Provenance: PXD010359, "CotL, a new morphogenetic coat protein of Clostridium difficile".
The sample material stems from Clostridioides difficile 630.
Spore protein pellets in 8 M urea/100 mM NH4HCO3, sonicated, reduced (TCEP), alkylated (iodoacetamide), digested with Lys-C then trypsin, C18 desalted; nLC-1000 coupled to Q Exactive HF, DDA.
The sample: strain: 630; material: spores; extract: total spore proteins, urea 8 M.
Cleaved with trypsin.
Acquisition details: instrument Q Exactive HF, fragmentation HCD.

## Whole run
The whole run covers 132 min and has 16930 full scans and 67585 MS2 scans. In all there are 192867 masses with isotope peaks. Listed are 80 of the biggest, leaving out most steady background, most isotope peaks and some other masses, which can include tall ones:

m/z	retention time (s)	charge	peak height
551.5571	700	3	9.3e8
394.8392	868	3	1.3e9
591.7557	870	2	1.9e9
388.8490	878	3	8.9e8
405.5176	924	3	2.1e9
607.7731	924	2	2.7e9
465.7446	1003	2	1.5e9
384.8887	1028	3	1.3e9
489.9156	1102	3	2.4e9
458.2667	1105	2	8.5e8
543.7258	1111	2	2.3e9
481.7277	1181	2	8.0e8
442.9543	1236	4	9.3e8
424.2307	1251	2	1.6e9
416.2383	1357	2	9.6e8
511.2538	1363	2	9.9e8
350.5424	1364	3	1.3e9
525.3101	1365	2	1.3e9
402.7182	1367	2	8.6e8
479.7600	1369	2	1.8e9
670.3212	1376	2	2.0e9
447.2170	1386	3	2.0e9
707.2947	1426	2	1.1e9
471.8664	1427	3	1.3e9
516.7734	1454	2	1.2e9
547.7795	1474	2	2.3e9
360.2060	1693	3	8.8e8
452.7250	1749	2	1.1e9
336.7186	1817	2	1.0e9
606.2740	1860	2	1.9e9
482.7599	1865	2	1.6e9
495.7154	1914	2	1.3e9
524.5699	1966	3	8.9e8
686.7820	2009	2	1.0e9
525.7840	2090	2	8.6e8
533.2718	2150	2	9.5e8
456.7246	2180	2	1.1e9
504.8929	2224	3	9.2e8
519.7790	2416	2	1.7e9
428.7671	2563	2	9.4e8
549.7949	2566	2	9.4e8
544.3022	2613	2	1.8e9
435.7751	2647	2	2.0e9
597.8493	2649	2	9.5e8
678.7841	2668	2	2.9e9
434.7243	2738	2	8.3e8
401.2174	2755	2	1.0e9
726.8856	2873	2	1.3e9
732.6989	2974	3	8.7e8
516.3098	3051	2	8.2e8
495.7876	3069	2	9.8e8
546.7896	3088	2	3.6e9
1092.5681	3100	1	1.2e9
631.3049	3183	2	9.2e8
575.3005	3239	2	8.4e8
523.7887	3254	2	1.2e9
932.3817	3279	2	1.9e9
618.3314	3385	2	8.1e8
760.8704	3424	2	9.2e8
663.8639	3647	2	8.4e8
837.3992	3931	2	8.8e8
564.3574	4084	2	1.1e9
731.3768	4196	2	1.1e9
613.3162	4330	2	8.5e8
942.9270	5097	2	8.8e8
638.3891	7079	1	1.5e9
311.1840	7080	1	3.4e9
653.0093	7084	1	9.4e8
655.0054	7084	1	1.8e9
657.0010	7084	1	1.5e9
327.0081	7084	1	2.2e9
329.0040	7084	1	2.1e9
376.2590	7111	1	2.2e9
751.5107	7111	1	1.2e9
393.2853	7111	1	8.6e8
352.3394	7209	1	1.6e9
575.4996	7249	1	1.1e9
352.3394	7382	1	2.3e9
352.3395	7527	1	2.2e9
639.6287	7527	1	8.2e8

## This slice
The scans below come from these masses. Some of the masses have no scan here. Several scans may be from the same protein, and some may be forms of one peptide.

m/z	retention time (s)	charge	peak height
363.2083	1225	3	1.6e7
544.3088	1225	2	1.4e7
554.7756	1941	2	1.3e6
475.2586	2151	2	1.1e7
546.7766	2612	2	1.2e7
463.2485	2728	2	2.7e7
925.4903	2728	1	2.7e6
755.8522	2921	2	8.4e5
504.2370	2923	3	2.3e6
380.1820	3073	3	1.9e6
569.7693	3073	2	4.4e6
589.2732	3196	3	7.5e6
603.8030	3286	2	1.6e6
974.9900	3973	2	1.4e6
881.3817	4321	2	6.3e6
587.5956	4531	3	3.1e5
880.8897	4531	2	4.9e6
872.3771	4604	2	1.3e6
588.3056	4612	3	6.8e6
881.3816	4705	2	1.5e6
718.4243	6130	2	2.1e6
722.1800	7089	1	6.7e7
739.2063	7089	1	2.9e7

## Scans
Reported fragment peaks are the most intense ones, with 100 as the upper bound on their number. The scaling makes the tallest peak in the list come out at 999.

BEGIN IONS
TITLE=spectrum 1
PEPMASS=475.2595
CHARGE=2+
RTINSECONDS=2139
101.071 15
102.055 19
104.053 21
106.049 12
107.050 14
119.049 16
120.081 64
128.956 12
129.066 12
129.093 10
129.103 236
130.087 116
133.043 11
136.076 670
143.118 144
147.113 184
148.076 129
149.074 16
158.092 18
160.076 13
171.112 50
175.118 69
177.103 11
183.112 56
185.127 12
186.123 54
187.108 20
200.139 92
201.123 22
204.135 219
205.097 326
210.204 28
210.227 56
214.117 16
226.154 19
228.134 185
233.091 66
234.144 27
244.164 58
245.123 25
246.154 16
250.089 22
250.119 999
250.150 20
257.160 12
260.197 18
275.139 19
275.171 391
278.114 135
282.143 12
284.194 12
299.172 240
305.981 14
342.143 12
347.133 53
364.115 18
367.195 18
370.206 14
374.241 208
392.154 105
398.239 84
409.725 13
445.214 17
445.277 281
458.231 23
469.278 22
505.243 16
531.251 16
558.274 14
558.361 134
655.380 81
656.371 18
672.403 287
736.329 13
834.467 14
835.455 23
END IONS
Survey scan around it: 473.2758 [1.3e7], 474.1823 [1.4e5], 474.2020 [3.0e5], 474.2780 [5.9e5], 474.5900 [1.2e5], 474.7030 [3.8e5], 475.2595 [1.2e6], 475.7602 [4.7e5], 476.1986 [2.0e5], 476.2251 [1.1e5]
Fragment ions:
- y(1) +K, 147.113
- y(2) +G, 204.135
- y(3) +A, 275.171
- y(4) +V, 374.241
- y(5) +A, 445.277
- y(6) +I, 558.361
- y(7) +N, 672.403
- b(2) +(+57.02)-GY, 278.114
- b(3) +N, 392.154
- b(4) +I, 505.243
- y(1)-H2O, 129.103
- y(1)-NH3, 130.087
- y(2)-H2O, 186.123
- y(2)-NH3, 187.108
- y(3)-H2O, 257.160
- y(7)-NH3, 655.380
- y(8)-NH3++, 409.725
- a(2), 250.119
- internal-AG-CO, 101.071
- internal-AG, 129.066
- internal-AV-CO, 143.118
- internal-AV, 171.112
- internal-IA, 185.127
- internal-NI-CO, 200.139
- internal-NI, 228.134
- internal-NIA, 299.172
- internal-NIAV, 398.239
- imm. Y, 136.076
Proposed peptide: (+57.02)-GYNIAVAGK (70%)

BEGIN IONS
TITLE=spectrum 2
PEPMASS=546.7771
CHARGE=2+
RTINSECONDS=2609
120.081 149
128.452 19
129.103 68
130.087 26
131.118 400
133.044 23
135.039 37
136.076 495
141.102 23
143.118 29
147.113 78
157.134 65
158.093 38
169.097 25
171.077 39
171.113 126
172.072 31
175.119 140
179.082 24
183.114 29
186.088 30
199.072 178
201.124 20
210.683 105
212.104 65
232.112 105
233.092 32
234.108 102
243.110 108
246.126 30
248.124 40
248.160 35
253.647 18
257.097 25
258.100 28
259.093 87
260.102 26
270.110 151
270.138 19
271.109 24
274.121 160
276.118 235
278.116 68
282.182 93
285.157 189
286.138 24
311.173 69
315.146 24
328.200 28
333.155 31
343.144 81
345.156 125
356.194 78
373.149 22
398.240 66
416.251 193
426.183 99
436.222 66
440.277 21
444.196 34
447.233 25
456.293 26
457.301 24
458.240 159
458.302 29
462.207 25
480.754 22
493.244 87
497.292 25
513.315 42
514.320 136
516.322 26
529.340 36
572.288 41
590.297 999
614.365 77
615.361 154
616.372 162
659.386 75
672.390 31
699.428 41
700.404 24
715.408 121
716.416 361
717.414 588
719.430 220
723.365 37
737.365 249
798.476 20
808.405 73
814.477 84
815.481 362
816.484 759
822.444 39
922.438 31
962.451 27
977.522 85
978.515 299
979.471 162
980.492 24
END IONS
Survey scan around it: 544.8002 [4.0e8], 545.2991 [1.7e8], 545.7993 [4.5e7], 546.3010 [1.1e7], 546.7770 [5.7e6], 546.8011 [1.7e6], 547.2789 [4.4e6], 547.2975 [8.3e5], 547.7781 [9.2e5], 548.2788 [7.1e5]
Fragment ions:
- y(1) +K, 147.113
- y(2) +T, 248.160
- y(4) +GM, 436.222
- y(5) +G, 493.244
- y(6) +P, 590.297
- y(7) +F, 737.365
- y(8) +A, 808.405
- y(9) +N, 922.438
- y(10) +G, 979.471
- b(2) +LG, 171.113
- b(3) +N, 285.157
- b(4) +A, 356.194
- y(1)-H2O, 129.103
- y(1)-NH3, 130.087
- y(6)-H2O, 572.288
- y(10)-NH3, 962.451
- a(2), 143.118
- a(4), 328.200
- internal-PGG, 212.104
- internal-GNA, 243.110
- internal-NAF, 333.155
- internal-PGGM, 343.144
- imm. F, 120.081
Proposed peptide: LGNAFPGGMTK (99%)

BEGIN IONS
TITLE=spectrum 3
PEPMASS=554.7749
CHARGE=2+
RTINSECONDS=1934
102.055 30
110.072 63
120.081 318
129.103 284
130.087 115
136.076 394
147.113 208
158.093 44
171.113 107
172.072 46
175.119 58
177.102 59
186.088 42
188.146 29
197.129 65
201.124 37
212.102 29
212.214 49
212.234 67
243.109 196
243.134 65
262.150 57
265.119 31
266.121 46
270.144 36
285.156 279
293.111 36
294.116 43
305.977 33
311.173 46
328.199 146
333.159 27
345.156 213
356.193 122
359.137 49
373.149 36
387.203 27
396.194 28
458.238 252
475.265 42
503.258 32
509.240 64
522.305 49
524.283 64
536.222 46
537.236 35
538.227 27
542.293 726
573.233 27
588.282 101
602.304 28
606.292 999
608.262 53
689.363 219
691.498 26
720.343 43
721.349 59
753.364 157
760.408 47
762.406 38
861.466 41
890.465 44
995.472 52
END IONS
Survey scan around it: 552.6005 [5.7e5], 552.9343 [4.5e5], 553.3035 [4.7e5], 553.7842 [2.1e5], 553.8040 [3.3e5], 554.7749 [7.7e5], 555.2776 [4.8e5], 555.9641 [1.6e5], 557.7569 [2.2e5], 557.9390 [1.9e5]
Relative to scan 2, the neutral mass is about 16.00 Da heavier. Shared peaks include that scan's b(2), b(3), b(4) and y(1). Moved by the same mass: that scan's y(5) to 509.240, y(6) to 606.292, y(7) to 753.364, y(10) to 995.472.
Fragment ions:
- y(1) +K, 147.113
- y(5), 509.240
- y(6) +P, 606.292
- y(7) +F, 753.364
- y(10) +GNA, 995.472
- b(2) +LG, 171.113
- b(3) +N, 285.156
- b(4) +A, 356.193
- b(5) +F, 503.258
- y(1)-H2O, 129.103
- y(1)-NH3, 130.087
- y(6)-CH4SO, 542.293
- y(6)-H2O, 588.282
- y(7)-CH4SO, 689.363
- a(4), 328.199
- a(5), 475.265
- internal-PGG, 212.102
- internal-GNA, 243.109
- internal-NAF, 333.159
- internal-PGGM(+15.99), 359.137
- imm. F, 120.081
Proposed peptide: LGNAFPGGM(+15.99)TK (99%)

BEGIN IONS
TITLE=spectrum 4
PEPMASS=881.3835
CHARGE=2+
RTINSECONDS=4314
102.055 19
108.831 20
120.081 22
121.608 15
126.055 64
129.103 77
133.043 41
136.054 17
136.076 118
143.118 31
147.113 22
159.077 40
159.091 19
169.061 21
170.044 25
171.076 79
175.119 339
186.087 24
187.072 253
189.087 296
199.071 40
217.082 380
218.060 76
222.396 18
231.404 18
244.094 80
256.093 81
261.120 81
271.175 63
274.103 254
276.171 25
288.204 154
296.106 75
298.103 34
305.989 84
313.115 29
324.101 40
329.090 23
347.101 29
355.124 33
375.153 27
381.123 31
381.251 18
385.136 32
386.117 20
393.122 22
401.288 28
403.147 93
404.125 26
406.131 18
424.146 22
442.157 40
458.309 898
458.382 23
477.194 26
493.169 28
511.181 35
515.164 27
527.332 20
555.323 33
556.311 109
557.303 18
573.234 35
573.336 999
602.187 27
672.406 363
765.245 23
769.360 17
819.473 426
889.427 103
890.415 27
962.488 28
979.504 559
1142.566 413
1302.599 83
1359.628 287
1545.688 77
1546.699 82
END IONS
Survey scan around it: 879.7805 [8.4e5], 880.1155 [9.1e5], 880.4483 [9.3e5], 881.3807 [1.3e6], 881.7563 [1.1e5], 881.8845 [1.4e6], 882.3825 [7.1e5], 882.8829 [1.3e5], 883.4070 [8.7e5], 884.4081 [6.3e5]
Fragment ions:
- y(1) +R, 175.119
- y(2) +L, 288.204
- y(3) +I, 401.288
- y(4) +G, 458.309
- y(5) +N(+0.98), 573.336
- y(6) +V, 672.406
- y(7) +F, 819.473
- y(8) +C(+57.02), 979.504
- y(9) +Y, 1142.566
- y(10) +C(+57.02), 1302.599
- y(11) +G, 1359.628
- y(13) +GE, 1545.688
- b(2) +SE, 217.082
- b(3) +G, 274.103
- b(4) +E, 403.147
- y(2)-NH3, 271.175
- y(5)-NH3, 556.311
- b(2)-H2O, 199.071
- b(3)-H2O, 256.093
- b(4)-H2O, 385.136
- b(5)-H2O, 442.157
- b(6)-H2O, 602.187
- b(7)-H2O, 765.245
- a(2), 189.087
- a(4), 375.153
- internal-EG-CO, 159.077
- internal-EG-H2O, 169.061
- internal-EG, 187.072
- internal-GC(+57.02), 218.060
- internal-GEG, 244.094
- internal-C(+57.02)Y-CO, 296.106
- internal-C(+57.02)Y, 324.101
- internal-EGC(+57.02)-H2O, 329.090
- internal-EGC(+57.02), 347.101
- internal-GC(+57.02)Y, 381.123
- internal-GEGC(+57.02), 404.125
- imm. E, 102.055
- imm. F, 120.081
- imm. C(cam), 133.043
- imm. Y, 136.076
- y(13) isotope, 1546.699
Proposed peptide: SEGEGC(+57.02)YC(+57.02)FVN(+0.98)GILR (99%)

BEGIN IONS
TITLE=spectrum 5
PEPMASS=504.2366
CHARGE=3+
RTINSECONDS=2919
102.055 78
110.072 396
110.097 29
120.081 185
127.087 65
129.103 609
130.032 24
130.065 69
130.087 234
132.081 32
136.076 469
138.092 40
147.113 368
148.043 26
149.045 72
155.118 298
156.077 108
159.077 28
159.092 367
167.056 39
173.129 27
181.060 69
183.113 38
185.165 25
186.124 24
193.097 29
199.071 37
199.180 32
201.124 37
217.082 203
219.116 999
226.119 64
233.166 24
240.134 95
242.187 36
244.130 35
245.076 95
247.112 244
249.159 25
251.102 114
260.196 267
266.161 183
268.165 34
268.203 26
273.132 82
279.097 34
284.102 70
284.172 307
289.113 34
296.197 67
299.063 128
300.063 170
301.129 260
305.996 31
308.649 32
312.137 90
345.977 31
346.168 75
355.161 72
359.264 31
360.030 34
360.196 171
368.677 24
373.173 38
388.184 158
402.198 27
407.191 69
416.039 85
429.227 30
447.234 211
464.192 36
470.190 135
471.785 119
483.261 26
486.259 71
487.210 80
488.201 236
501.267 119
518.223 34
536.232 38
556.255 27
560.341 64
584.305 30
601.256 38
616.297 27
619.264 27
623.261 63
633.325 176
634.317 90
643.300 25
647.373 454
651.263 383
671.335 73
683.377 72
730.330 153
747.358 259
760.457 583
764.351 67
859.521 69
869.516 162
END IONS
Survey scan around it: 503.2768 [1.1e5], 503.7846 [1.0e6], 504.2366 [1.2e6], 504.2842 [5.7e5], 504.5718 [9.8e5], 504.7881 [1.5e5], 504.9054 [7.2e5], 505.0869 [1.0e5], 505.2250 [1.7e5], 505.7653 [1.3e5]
Fragment ions:
- y(1) +K, 147.113
- y(2) +H, 284.172
- y(3) +Y, 447.234
- y(4) +W, 633.325
- y(5) +N, 747.358
- b(2) +DE, 245.076
- b(3) +K, 373.173
- b(4) +D, 488.201
- b(5) +Y, 651.263
- b(6) +L, 764.351
- y(1)-H2O, 129.103
- y(1)-NH3, 130.087
- y(2)-H2O, 266.161
- y(3)-H2O, 429.227
- y(4)-NH3, 616.297
- y(4)-NH3++, 308.649
- y(5)-NH3, 730.330
- b(3)-H2O, 355.161
- b(4)-H2O, 470.190
- a(2), 217.082
- internal-KDY, 407.191
- internal-NWY, 464.192
- internal-WYH, 487.210
- internal-NWYH, 601.256
- imm. E, 102.055
- imm. H, 110.072
- imm. Y, 136.076
- imm. W, 159.092
Proposed peptide: DEKDYLNWYHK (99%)
Likely interfering peptide: M(+15.99)VISSNVLK [z=2] - b(2) 247.112, y(2) 260.196, y(3) 359.264, b(3) 360.196, y(5) 560.341, y(6) 647.373, y(7) 760.457, y(8) 859.521

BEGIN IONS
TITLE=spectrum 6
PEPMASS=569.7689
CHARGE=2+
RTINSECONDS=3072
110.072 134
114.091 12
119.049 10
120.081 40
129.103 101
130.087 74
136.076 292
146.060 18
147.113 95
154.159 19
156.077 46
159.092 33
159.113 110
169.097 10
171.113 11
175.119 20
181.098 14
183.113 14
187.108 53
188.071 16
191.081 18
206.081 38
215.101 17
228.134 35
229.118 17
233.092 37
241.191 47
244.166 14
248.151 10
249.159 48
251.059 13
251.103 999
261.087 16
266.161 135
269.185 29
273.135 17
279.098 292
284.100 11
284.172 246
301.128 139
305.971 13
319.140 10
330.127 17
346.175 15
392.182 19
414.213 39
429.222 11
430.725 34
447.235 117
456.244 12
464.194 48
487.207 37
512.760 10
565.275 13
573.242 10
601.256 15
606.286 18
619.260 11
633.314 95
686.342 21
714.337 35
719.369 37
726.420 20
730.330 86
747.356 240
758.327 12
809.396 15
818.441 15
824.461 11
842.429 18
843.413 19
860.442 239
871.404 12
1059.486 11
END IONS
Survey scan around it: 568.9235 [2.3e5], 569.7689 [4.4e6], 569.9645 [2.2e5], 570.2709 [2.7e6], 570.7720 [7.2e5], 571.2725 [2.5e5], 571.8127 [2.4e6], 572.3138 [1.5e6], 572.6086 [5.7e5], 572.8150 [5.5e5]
Compared with scan 5, the neutral mass is about 372.16 Da lighter. Shared peaks include that scan's y(1), y(2), y(3), y(4) and y(5). Moved by the same mass: scan 5's b(5) to 279.098 (b(2) here), b(6) to 392.182 (b(3) here).
Fragment ions:
- y(1) +K, 147.113
- y(2) +H, 284.172
- y(3) +Y, 447.235
- y(4) +W, 633.314
- y(5) +N, 747.356
- y(6) +L, 860.442
- y(6)++, 430.725
- b(2) +DY, 279.098
- b(3) +L, 392.182
- y(1)-H2O, 129.103
- y(1)-NH3, 130.087
- y(2)-H2O, 266.161
- y(3)-H2O, 429.222
- y(5)-NH3, 730.330
- y(6)-NH3, 843.413
- b(2)-H2O, 261.087
- a(2), 251.103
- internal-LN, 228.134
- internal-NW-CO, 273.135
- internal-NW, 301.128
- internal-LNW, 414.213
- internal-NWY, 464.194
- internal-WYH, 487.207
- internal-NWYH, 601.256
- imm. H, 110.072
- imm. Y, 136.076
- imm. W, 159.092
Proposed peptide: DYLNWYHK (99%)

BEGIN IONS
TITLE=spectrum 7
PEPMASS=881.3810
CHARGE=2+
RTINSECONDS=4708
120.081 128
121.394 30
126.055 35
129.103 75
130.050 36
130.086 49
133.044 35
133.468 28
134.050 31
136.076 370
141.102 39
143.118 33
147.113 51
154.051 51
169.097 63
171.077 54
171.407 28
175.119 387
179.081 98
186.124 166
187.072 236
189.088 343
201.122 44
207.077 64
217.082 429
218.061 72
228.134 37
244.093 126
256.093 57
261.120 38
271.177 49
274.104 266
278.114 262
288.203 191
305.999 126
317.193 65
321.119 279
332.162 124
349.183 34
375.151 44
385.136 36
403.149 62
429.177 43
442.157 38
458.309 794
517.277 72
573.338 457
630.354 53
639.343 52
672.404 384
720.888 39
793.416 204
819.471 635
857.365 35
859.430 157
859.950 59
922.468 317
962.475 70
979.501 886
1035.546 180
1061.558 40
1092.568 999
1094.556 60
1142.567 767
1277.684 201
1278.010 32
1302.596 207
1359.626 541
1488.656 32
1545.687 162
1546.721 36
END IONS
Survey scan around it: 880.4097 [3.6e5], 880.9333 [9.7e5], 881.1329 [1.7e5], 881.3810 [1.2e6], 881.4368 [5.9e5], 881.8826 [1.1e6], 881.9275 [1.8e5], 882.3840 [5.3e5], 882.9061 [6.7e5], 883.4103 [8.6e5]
Same precursor as scan 4, but 7 min later. The peaks in common include scan 4's y(5), y(6), y(7), y(8), y(9), y(10), y(11) and y(13).
Fragment ions:
- y(1) +R, 175.119
- y(2) +L, 288.203
- y(4) +GI, 458.309
- y(5) +N(+0.98), 573.338
- y(6) +V, 672.404
- y(7) +F, 819.471
- y(8) +C(+57.02), 979.501
- y(9) +Y, 1142.567
- y(10) +C(+57.02), 1302.596
- y(11) +G, 1359.626
- y(12) +E, 1488.656
- y(13) +G, 1545.687
- b(2) +SE, 217.082
- b(3) +G, 274.104
- b(4) +E, 403.149
- y(2)-NH3, 271.177
- y(8)-NH3, 962.475
- b(3)-H2O, 256.093
- b(4)-H2O, 385.136
- b(5)-H2O, 442.157
- a(2), 189.088
- a(4), 375.151
- internal-EG, 187.072
- internal-GC(+57.02), 218.061
- internal-GEG, 244.093
- imm. F, 120.081
- imm. C(cam), 133.044
- imm. Y, 136.076
Proposed peptide: SEGEGC(+57.02)YC(+57.02)FVN(+0.98)GILR (99%)

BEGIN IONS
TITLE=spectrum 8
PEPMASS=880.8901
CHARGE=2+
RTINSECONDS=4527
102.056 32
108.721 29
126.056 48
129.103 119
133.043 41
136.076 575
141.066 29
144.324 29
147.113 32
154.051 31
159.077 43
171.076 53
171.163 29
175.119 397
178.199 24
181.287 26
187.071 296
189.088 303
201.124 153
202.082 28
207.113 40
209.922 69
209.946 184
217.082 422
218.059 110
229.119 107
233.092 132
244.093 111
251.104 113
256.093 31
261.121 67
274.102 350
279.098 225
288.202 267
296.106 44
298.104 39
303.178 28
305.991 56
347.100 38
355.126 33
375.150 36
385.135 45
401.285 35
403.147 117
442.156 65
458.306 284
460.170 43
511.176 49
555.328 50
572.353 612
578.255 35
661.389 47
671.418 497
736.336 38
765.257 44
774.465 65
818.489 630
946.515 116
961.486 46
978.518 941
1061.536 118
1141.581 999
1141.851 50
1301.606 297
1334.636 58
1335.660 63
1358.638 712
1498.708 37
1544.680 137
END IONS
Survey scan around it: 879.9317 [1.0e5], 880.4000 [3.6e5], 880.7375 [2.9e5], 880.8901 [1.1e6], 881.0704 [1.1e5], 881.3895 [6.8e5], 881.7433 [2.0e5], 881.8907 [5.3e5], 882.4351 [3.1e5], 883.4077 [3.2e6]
Against scan 7, this peptide measures about 0.98 Da lighter. Shared peaks include that scan's b(2), b(3), b(4), y(1), y(2) and y(4). Moved by the same mass: scan 7's y(5) to 572.353, y(6) to 671.418, y(7) to 818.489, y(8) to 978.518, y(9) to 1141.581.
Fragment ions:
- y(1) +R, 175.119
- y(2) +L, 288.202
- y(3) +I, 401.285
- y(4) +G, 458.306
- y(5) +N, 572.353
- y(6) +V, 671.418
- y(7) +F, 818.489
- y(8) +C(+57.02), 978.518
- y(9) +Y, 1141.581
- y(10) +C(+57.02), 1301.606
- y(11) +G, 1358.638
- y(13) +GE, 1544.680
- b(2) +SE, 217.082
- b(3) +G, 274.102
- b(4) +E, 403.147
- b(5) +G, 460.170
- y(5)-NH3, 555.328
- y(8)-NH3, 961.486
- b(3)-H2O, 256.093
- b(4)-H2O, 385.135
- b(5)-H2O, 442.156
- b(7)-H2O, 765.257
- a(2), 189.088
- a(4), 375.150
- internal-EG-CO, 159.077
- internal-EG, 187.071
- internal-GC(+57.02), 218.059
- internal-GEG, 244.093
- internal-EGC(+57.02), 347.100
- imm. E, 102.056
- imm. C(cam), 133.043
- imm. Y, 136.076
Proposed peptide: SEGEGC(+57.02)YC(+57.02)FVNGILR (99%)

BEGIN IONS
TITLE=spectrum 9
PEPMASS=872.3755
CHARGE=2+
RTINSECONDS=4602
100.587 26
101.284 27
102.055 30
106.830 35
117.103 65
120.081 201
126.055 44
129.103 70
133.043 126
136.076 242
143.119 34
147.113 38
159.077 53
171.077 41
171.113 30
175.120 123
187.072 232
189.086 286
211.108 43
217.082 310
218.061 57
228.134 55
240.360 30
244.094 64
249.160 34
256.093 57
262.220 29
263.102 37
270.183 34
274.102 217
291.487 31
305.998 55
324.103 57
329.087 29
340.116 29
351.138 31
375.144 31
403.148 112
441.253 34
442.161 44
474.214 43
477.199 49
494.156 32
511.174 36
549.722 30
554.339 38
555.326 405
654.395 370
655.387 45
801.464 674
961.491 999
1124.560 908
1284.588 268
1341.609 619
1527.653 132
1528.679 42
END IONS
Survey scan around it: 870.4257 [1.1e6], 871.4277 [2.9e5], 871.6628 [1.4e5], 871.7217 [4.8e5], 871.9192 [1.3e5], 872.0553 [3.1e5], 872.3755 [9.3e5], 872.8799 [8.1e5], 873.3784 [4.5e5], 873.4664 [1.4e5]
Against scan 8, this peptide measures about 17.03 Da lighter. Shared peaks include scan 8's b(2), b(3), b(4) and y(1). Moved by the same mass: that scan's y(5) to 555.326, y(6) to 654.395, y(7) to 801.464, y(8) to 961.491, y(9) to 1124.560.
Fragment ions:
- y(1) +R, 175.120
- y(5), 555.326
- y(6) +V, 654.395
- y(7) +F, 801.464
- y(8) +C(+57.02), 961.491
- y(9) +Y, 1124.560
- y(10) +C(+57.02), 1284.588
- y(11) +G, 1341.609
- y(13) +GE, 1527.653
- b(2) +SE, 217.082
- b(3) +G, 274.102
- b(4) +E, 403.148
- b(3)-H2O, 256.093
- b(5)-H2O, 442.161
- a(2), 189.086
- internal-GI-CO, 143.119
- internal-EG-CO, 159.077
- internal-GI, 171.113
- internal-EG, 187.072
- internal-GC(+57.02), 218.061
- internal-GEG, 244.094
- internal-C(+57.02)Y, 324.103
- imm. E, 102.055
- imm. F, 120.081
- imm. C(cam), 133.043
- imm. Y, 136.076
Proposed peptide: SEGEGC(+57.02)YC(+57.02)FVN(-17.03)GILR (70%)

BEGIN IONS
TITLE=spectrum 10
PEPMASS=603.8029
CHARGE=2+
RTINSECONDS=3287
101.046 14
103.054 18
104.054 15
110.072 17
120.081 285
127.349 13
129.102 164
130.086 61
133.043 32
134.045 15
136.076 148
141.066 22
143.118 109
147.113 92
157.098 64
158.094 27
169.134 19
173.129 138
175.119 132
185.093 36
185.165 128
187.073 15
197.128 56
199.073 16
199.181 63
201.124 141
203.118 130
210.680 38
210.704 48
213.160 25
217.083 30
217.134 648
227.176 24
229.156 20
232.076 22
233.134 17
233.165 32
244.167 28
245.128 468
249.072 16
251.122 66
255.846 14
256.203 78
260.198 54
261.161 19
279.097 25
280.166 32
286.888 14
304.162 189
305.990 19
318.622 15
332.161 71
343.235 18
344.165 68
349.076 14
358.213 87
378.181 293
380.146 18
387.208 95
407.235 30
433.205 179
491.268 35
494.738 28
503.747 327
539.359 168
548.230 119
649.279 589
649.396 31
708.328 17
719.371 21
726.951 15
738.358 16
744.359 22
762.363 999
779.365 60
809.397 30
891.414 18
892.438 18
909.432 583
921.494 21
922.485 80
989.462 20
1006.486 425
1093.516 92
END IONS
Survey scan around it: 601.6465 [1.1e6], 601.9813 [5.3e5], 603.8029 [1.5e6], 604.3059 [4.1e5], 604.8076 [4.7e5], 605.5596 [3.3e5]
Fragment ions:
- y(1) +R, 175.119
- y(2) +E, 304.162
- y(3) +E, 433.205
- y(4) +D, 548.230
- y(5) +T, 649.279
- y(6) +L, 762.363
- y(7) +F, 909.432
- y(8) +P, 1006.486
- y(8)++, 503.747
- y(9) +S, 1093.516
- b(2) +IS, 201.124
- y(1)-NH3, 158.094
- y(6)-H2O, 744.359
- y(7)-H2O, 891.414
- y(8)-NH3, 989.462
- y(8)-H2O++, 494.738
- b(3)-H2O, 280.166
- a(2), 173.129
- internal-SP-CO, 157.098
- internal-SP, 185.093
- internal-TD-H2O, 199.073
- internal-TD, 217.083
- internal-PF-CO, 217.134
- internal-FL-CO, 233.165
- internal-PF, 245.128
- internal-FL, 261.161
- internal-SPF, 332.161
- internal-PFL, 358.213
- imm. F, 120.081
Proposed peptide: ISPFLTDEER (99%)

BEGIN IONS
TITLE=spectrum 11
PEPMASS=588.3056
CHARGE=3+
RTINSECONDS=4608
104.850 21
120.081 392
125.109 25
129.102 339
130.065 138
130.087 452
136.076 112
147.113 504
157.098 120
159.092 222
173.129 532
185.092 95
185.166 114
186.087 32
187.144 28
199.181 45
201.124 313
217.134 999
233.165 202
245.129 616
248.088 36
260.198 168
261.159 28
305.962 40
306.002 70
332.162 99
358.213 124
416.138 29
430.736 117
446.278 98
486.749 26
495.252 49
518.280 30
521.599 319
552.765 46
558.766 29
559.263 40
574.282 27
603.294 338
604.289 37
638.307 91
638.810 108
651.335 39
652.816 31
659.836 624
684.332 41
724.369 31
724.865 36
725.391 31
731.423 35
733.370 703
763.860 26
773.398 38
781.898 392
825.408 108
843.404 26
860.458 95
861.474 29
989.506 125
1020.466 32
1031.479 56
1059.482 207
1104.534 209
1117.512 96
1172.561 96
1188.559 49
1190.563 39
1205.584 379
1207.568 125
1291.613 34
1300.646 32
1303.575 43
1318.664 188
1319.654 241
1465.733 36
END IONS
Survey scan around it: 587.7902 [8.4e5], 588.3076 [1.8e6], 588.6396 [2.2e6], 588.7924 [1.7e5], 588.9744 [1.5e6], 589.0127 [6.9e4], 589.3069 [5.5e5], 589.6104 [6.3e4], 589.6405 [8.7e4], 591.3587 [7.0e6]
Relative to scan 10, the neutral mass is about 556.30 Da heavier. Recurring here: scan 10's b(2). Moved by the same mass: scan 10's y(1) to 731.423 (y(5) here), y(2) to 860.458 (y(6) here), y(3) to 989.506 (y(7) here), y(4) to 1104.534 (y(8) here), y(5) to 1205.584 (y(9) here).
Fragment ions:
- y(1) +K, 147.113
- y(2) +L, 260.198
- y(3) +W, 446.278
- y(5) +RE, 731.423
- y(6) +E, 860.458
- y(6)++, 430.736
- y(7) +E, 989.506
- y(7)++, 495.252
- y(8) +D, 1104.534
- y(8)++, 552.765
- y(9) +T, 1205.584
- y(9)++, 603.294
- y(10) +L, 1318.664
- y(10)++, 659.836
- y(11) +F, 1465.733
- y(11)++, 733.370
- y(12)++ +P, 781.898
- y(12)+++, 521.599
- y(13)++ +S, 825.408
- b(2) +IS, 201.124
- y(1)-H2O, 129.102
- y(1)-NH3, 130.087
- y(9)-NH3, 1188.559
- y(10)-H2O, 1300.646
- y(11)-H2O++, 724.369
- a(2), 173.129
- internal-SP-CO, 157.098
- internal-SP, 185.092
- internal-PF-CO, 217.134
- internal-FL-CO, 233.165
- internal-PF, 245.129
- internal-FL, 261.159
- internal-SPF, 332.162
- internal-PFL, 358.213
- imm. F, 120.081
- imm. W, 159.092
- y(11)-H2O++ isotope, 724.865
Proposed peptide: ISPFLTDEEREWLK (99%)

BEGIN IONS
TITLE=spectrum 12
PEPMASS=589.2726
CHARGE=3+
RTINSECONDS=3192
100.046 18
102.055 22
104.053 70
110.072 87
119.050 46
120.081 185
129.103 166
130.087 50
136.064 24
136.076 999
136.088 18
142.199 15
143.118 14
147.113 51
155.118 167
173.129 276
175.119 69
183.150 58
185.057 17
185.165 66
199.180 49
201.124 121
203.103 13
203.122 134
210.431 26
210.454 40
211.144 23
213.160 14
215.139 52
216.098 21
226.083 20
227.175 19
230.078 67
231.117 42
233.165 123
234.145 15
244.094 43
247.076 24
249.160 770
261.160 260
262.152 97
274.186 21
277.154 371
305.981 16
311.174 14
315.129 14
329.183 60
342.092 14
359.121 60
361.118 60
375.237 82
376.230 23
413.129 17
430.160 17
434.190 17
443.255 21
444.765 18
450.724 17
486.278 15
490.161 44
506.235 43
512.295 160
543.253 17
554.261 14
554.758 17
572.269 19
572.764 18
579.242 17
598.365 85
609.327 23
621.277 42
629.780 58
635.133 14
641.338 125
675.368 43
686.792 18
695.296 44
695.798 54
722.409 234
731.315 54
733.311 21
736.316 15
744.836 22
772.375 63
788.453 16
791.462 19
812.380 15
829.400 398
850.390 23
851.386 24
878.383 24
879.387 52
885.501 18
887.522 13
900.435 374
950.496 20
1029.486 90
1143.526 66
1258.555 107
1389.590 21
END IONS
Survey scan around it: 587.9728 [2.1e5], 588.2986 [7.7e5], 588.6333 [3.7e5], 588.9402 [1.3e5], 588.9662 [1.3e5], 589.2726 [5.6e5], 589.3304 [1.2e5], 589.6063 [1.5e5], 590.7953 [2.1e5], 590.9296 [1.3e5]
Fragment ions:
- y(1) +R, 175.119
- y(2) +S, 262.152
- y(3) +L, 375.237
- y(4) +H, 512.295
- y(5) +E, 641.338
- y(6) +M, 772.375
- y(7) +G, 829.400
- y(8) +A, 900.435
- y(8)++, 450.724
- y(9) +E, 1029.486
- y(10) +N, 1143.526
- y(10)++, 572.269
- y(11) +D, 1258.555
- y(11)++, 629.780
- y(12) +M, 1389.590
- y(12)++, 695.296
- y(13)++ +V, 744.836
- b(2) +YL, 277.154
- b(3) +V, 376.230
- b(12)++, 695.798
- y(7)-NH3, 812.380
- y(9)-H2O++, 506.235
- y(13)-NH3++, 736.316
- b(12)-H2O++, 686.792
- a(2), 249.160
- internal-LS-CO, 173.129
- internal-LV-CO, 185.165
- internal-LS, 201.124
- internal-VM-CO, 203.122
- internal-LV, 213.160
- internal-NE-CO, 216.098
- internal-NE-H2O, 226.083
- internal-DN, 230.078
- internal-VM, 231.117
- internal-NE, 244.094
- internal-MD, 247.076
- internal-NEA, 315.129
- internal-DNE, 359.121
- internal-MDN, 361.118
- internal-DNEA, 430.160
- internal-MDNE, 490.161
- imm. E, 102.055
- imm. M, 104.053
- imm. H, 110.072
- imm. Y, 136.076
Proposed peptide: YLVMDNEAGMEHLSR via the M+1 peak (99%)

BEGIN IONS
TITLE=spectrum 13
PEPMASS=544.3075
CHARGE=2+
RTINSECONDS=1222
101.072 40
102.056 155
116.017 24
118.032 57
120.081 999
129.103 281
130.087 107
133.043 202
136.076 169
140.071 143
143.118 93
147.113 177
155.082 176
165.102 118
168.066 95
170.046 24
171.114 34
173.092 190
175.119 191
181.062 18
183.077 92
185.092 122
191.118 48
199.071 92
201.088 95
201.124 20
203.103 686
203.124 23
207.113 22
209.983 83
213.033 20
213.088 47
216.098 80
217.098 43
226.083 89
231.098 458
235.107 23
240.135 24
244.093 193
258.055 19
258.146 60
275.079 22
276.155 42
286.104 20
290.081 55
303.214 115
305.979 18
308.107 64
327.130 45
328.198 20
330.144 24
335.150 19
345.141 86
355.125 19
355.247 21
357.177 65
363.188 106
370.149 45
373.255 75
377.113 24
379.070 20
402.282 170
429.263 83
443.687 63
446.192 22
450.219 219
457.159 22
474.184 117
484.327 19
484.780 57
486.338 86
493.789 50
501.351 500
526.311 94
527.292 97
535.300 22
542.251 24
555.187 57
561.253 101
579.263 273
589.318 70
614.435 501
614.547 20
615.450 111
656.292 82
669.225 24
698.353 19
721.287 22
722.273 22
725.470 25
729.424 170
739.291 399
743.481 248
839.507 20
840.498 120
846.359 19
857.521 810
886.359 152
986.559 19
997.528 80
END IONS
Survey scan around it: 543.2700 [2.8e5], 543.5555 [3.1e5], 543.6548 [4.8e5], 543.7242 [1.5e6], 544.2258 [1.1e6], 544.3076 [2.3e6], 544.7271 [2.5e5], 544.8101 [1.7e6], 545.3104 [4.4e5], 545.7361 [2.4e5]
Fragment ions:
- y(1) +K, 147.113
- y(2) +R, 303.214
- y(3) +V, 402.282
- y(4) +V, 501.351
- y(5) +I, 614.435
- y(6) +E, 743.481
- y(7) +N, 857.521
- y(7)++, 429.263
- y(8) +E, 986.559
- y(8)++, 493.789
- b(2) +TE, 231.098
- b(3) +N, 345.141
- b(4) +E, 474.184
- y(1)-H2O, 129.103
- y(1)-NH3, 130.087
- y(4)-NH3, 484.327
- y(6)-H2O, 725.470
- y(7)-H2O, 839.507
- y(7)-NH3, 840.498
- y(8)-H2O++, 484.780
- b(2)-H2O, 213.088
- b(3)-H2O, 327.130
- b(4)-NH3, 457.159
- a(2), 203.103
- p-H2O++, 535.300
- internal-VVR, 355.247
- internal-NEI, 357.177
- imm. E, 102.056
Proposed peptide: TENEIVVRK (99%)
Likely interfering peptide: EAFC(+57.02)ESSEK [z=2] - b(2) 201.088, y(2) 276.155, y(3) 363.188, y(4) 450.219, y(5) 579.263, y(6) 739.291, y(7) 886.359

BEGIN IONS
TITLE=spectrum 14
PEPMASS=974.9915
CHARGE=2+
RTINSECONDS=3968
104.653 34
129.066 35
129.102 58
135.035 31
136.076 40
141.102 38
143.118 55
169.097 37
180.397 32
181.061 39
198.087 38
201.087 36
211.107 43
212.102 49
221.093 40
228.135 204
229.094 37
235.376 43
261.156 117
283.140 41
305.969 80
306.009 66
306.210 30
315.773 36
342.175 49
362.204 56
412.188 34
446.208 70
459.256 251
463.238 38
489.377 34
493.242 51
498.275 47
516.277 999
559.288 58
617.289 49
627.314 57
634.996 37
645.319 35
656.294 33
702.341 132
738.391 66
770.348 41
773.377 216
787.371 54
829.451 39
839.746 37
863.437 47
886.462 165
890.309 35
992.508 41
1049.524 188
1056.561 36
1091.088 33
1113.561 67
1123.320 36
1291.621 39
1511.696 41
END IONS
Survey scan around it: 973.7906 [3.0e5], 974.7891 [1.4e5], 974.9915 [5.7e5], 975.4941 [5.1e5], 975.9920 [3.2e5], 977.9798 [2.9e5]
Fragment ions: none
Proposed peptide: no reliable match

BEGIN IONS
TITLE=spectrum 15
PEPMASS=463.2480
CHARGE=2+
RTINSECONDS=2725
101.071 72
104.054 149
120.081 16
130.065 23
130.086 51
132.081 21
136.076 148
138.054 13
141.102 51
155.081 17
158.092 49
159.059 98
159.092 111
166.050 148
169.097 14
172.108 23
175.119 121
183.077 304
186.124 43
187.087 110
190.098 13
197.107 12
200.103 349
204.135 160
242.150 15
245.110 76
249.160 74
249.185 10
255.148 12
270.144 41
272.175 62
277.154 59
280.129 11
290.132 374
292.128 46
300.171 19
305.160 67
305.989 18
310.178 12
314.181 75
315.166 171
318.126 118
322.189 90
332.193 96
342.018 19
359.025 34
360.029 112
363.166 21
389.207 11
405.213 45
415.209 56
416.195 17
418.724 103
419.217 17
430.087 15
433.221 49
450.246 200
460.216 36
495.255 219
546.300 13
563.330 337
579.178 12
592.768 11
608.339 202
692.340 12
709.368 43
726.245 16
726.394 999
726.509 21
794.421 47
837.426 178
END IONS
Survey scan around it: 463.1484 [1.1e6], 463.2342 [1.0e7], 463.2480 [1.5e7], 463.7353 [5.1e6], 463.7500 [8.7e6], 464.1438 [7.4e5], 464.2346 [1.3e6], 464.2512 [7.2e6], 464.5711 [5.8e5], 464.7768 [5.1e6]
Fragment ions:
- y(1) +R, 175.119
- y(2) +F, 322.189
- y(3) +Q, 450.246
- y(4) +L, 563.330
- y(5) +Y, 726.394
- b(2) +AQ, 200.103
- b(3) +Y, 363.166
- y(1)-NH3, 158.092
- y(2)-NH3, 305.160
- y(3)-NH3, 433.221
- y(4)-NH3, 546.300
- y(5)-NH3, 709.368
- y(6)-NH3, 837.426
- y(6)-NH3++, 419.217
- b(2)-NH3, 183.077
- a(2), 172.108
- internal-LQ, 242.150
- internal-YL-CO, 249.160
- internal-YL, 277.154
- internal-QY, 292.128
- internal-QYL, 405.213
- imm. Q, 101.071
- imm. F, 120.081
- imm. Y, 136.076
Proposed peptide: AQYLQFR (99%)

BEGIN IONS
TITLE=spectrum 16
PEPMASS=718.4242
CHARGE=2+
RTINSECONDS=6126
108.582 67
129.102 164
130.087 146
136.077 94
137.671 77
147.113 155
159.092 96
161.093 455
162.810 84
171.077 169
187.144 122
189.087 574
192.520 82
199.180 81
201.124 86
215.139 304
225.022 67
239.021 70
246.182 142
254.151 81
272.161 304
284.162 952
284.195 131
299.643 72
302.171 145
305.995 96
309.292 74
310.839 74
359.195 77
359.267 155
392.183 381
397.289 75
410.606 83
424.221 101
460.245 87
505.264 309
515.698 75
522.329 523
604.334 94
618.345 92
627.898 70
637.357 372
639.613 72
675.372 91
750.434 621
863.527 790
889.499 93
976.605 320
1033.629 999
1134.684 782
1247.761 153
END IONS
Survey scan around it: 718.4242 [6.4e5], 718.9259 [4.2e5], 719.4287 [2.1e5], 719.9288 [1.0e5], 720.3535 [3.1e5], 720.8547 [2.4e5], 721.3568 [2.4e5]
Fragment ions:
- y(1) +K, 147.113
- y(2) +V, 246.182
- y(3) +L, 359.267
- y(4) +Y, 522.329
- y(5) +D, 637.357
- y(6) +I, 750.434
- y(7) +L, 863.527
- y(8) +L, 976.605
- y(9) +G, 1033.629
- y(10) +T, 1134.684
- y(11) +L, 1247.761
- b(2) +TS, 189.087
- b(3) +L, 302.171
- b(5) +TG, 460.245
- y(1)-H2O, 129.102
- y(1)-NH3, 130.087
- b(2)-H2O, 171.077
- b(3)-H2O, 284.162
- a(2), 161.093
- internal-LT-CO, 187.144
- internal-SL, 201.124
- internal-LT, 215.139
- internal-LTG-H2O, 254.151
- internal-LTG, 272.161
- internal-GLL, 284.195
- internal-SLTG, 359.195
- internal-IDY, 392.183
- internal-LIDY, 505.264
- imm. Y, 136.077
Proposed peptide: TSLTGLLIDYLVK (99%)

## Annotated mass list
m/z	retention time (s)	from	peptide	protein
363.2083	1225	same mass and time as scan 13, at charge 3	TENEIVVRK	Peptidase, M24 family (Q185D0)
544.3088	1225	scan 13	TENEIVVRK	Peptidase, M24 family (Q185D0)
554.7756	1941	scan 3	LGNAFPGGM(+15.99)TK	Bifunctional carbon monoxide dehydrogenase/acetyl-CoA synthase,nickel-inserting subunit (Q189S2)
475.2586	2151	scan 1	(+57.02)-GYNIAVAGK (uncertain)	Bifunctional carbon monoxide dehydrogenase/acetyl-CoA synthase,nickel-inserting subunit (Q189S2), if the peptide is right
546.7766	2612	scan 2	LGNAFPGGMTK	Bifunctional carbon monoxide dehydrogenase/acetyl-CoA synthase,nickel-inserting subunit (Q189S2)
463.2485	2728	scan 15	AQYLQFR	Bifunctional carbon monoxide dehydrogenase/acetyl-CoA synthase,nickel-inserting subunit (Q189S2)
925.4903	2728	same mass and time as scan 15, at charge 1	AQYLQFR	Bifunctional carbon monoxide dehydrogenase/acetyl-CoA synthase,nickel-inserting subunit (Q189S2)
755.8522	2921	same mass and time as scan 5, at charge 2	DEKDYLNWYHK	Peptidase, M24 family (Q185D0)
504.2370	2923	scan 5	DEKDYLNWYHK	Peptidase, M24 family (Q185D0)
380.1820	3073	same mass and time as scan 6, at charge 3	DYLNWYHK	Peptidase, M24 family (Q185D0)
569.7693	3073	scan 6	DYLNWYHK	Peptidase, M24 family (Q185D0)
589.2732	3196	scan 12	YLVMDNEAGMEHLSR via the M+1 peak	Bifunctional carbon monoxide dehydrogenase/acetyl-CoA synthase,nickel-inserting subunit (Q189S2)
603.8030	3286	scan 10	ISPFLTDEER	Peptidase, M24 family (Q185D0)
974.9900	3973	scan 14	no label	-
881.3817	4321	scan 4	SEGEGC(+57.02)YC(+57.02)FVN(+0.98)GILR	Bifunctional carbon monoxide dehydrogenase/acetyl-CoA synthase,nickel-inserting subunit (Q189S2)
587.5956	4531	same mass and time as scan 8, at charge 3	SEGEGC(+57.02)YC(+57.02)FVNGILR	Bifunctional carbon monoxide dehydrogenase/acetyl-CoA synthase,nickel-inserting subunit (Q189S2)
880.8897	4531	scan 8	SEGEGC(+57.02)YC(+57.02)FVNGILR	Bifunctional carbon monoxide dehydrogenase/acetyl-CoA synthase,nickel-inserting subunit (Q189S2)
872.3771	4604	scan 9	SEGEGC(+57.02)YC(+57.02)FVN(-17.03)GILR (uncertain)	Bifunctional carbon monoxide dehydrogenase/acetyl-CoA synthase,nickel-inserting subunit (Q189S2), if the peptide is right
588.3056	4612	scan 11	ISPFLTDEEREWLK	Peptidase, M24 family (Q185D0)
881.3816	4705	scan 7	SEGEGC(+57.02)YC(+57.02)FVN(+0.98)GILR	Bifunctional carbon monoxide dehydrogenase/acetyl-CoA synthase,nickel-inserting subunit (Q189S2)
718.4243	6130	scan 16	TSLTGLLIDYLVK	Bifunctional carbon monoxide dehydrogenase/acetyl-CoA synthase,nickel-inserting subunit (Q189S2)
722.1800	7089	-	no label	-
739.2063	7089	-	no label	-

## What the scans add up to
- Scans 2, 3, 4, 7, 8, 12, 15 and 16: 5 peptides of Bifunctional carbon monoxide dehydrogenase/acetyl-CoA synthase,nickel-inserting subunit (CD630_07240, Q189S2). These scans cover residues 16-28, 70-87, 106-120 and 132-146 of its 256 residues. Scans 1 and 9 may belong here too.
- Scans 5, 6, 10, 11 and 13: 5 peptides of Peptidase, M24 family (CD630_22610, Q185D0). These scans cover residues 521-529, 562-572 and 578-591 of its 597 residues.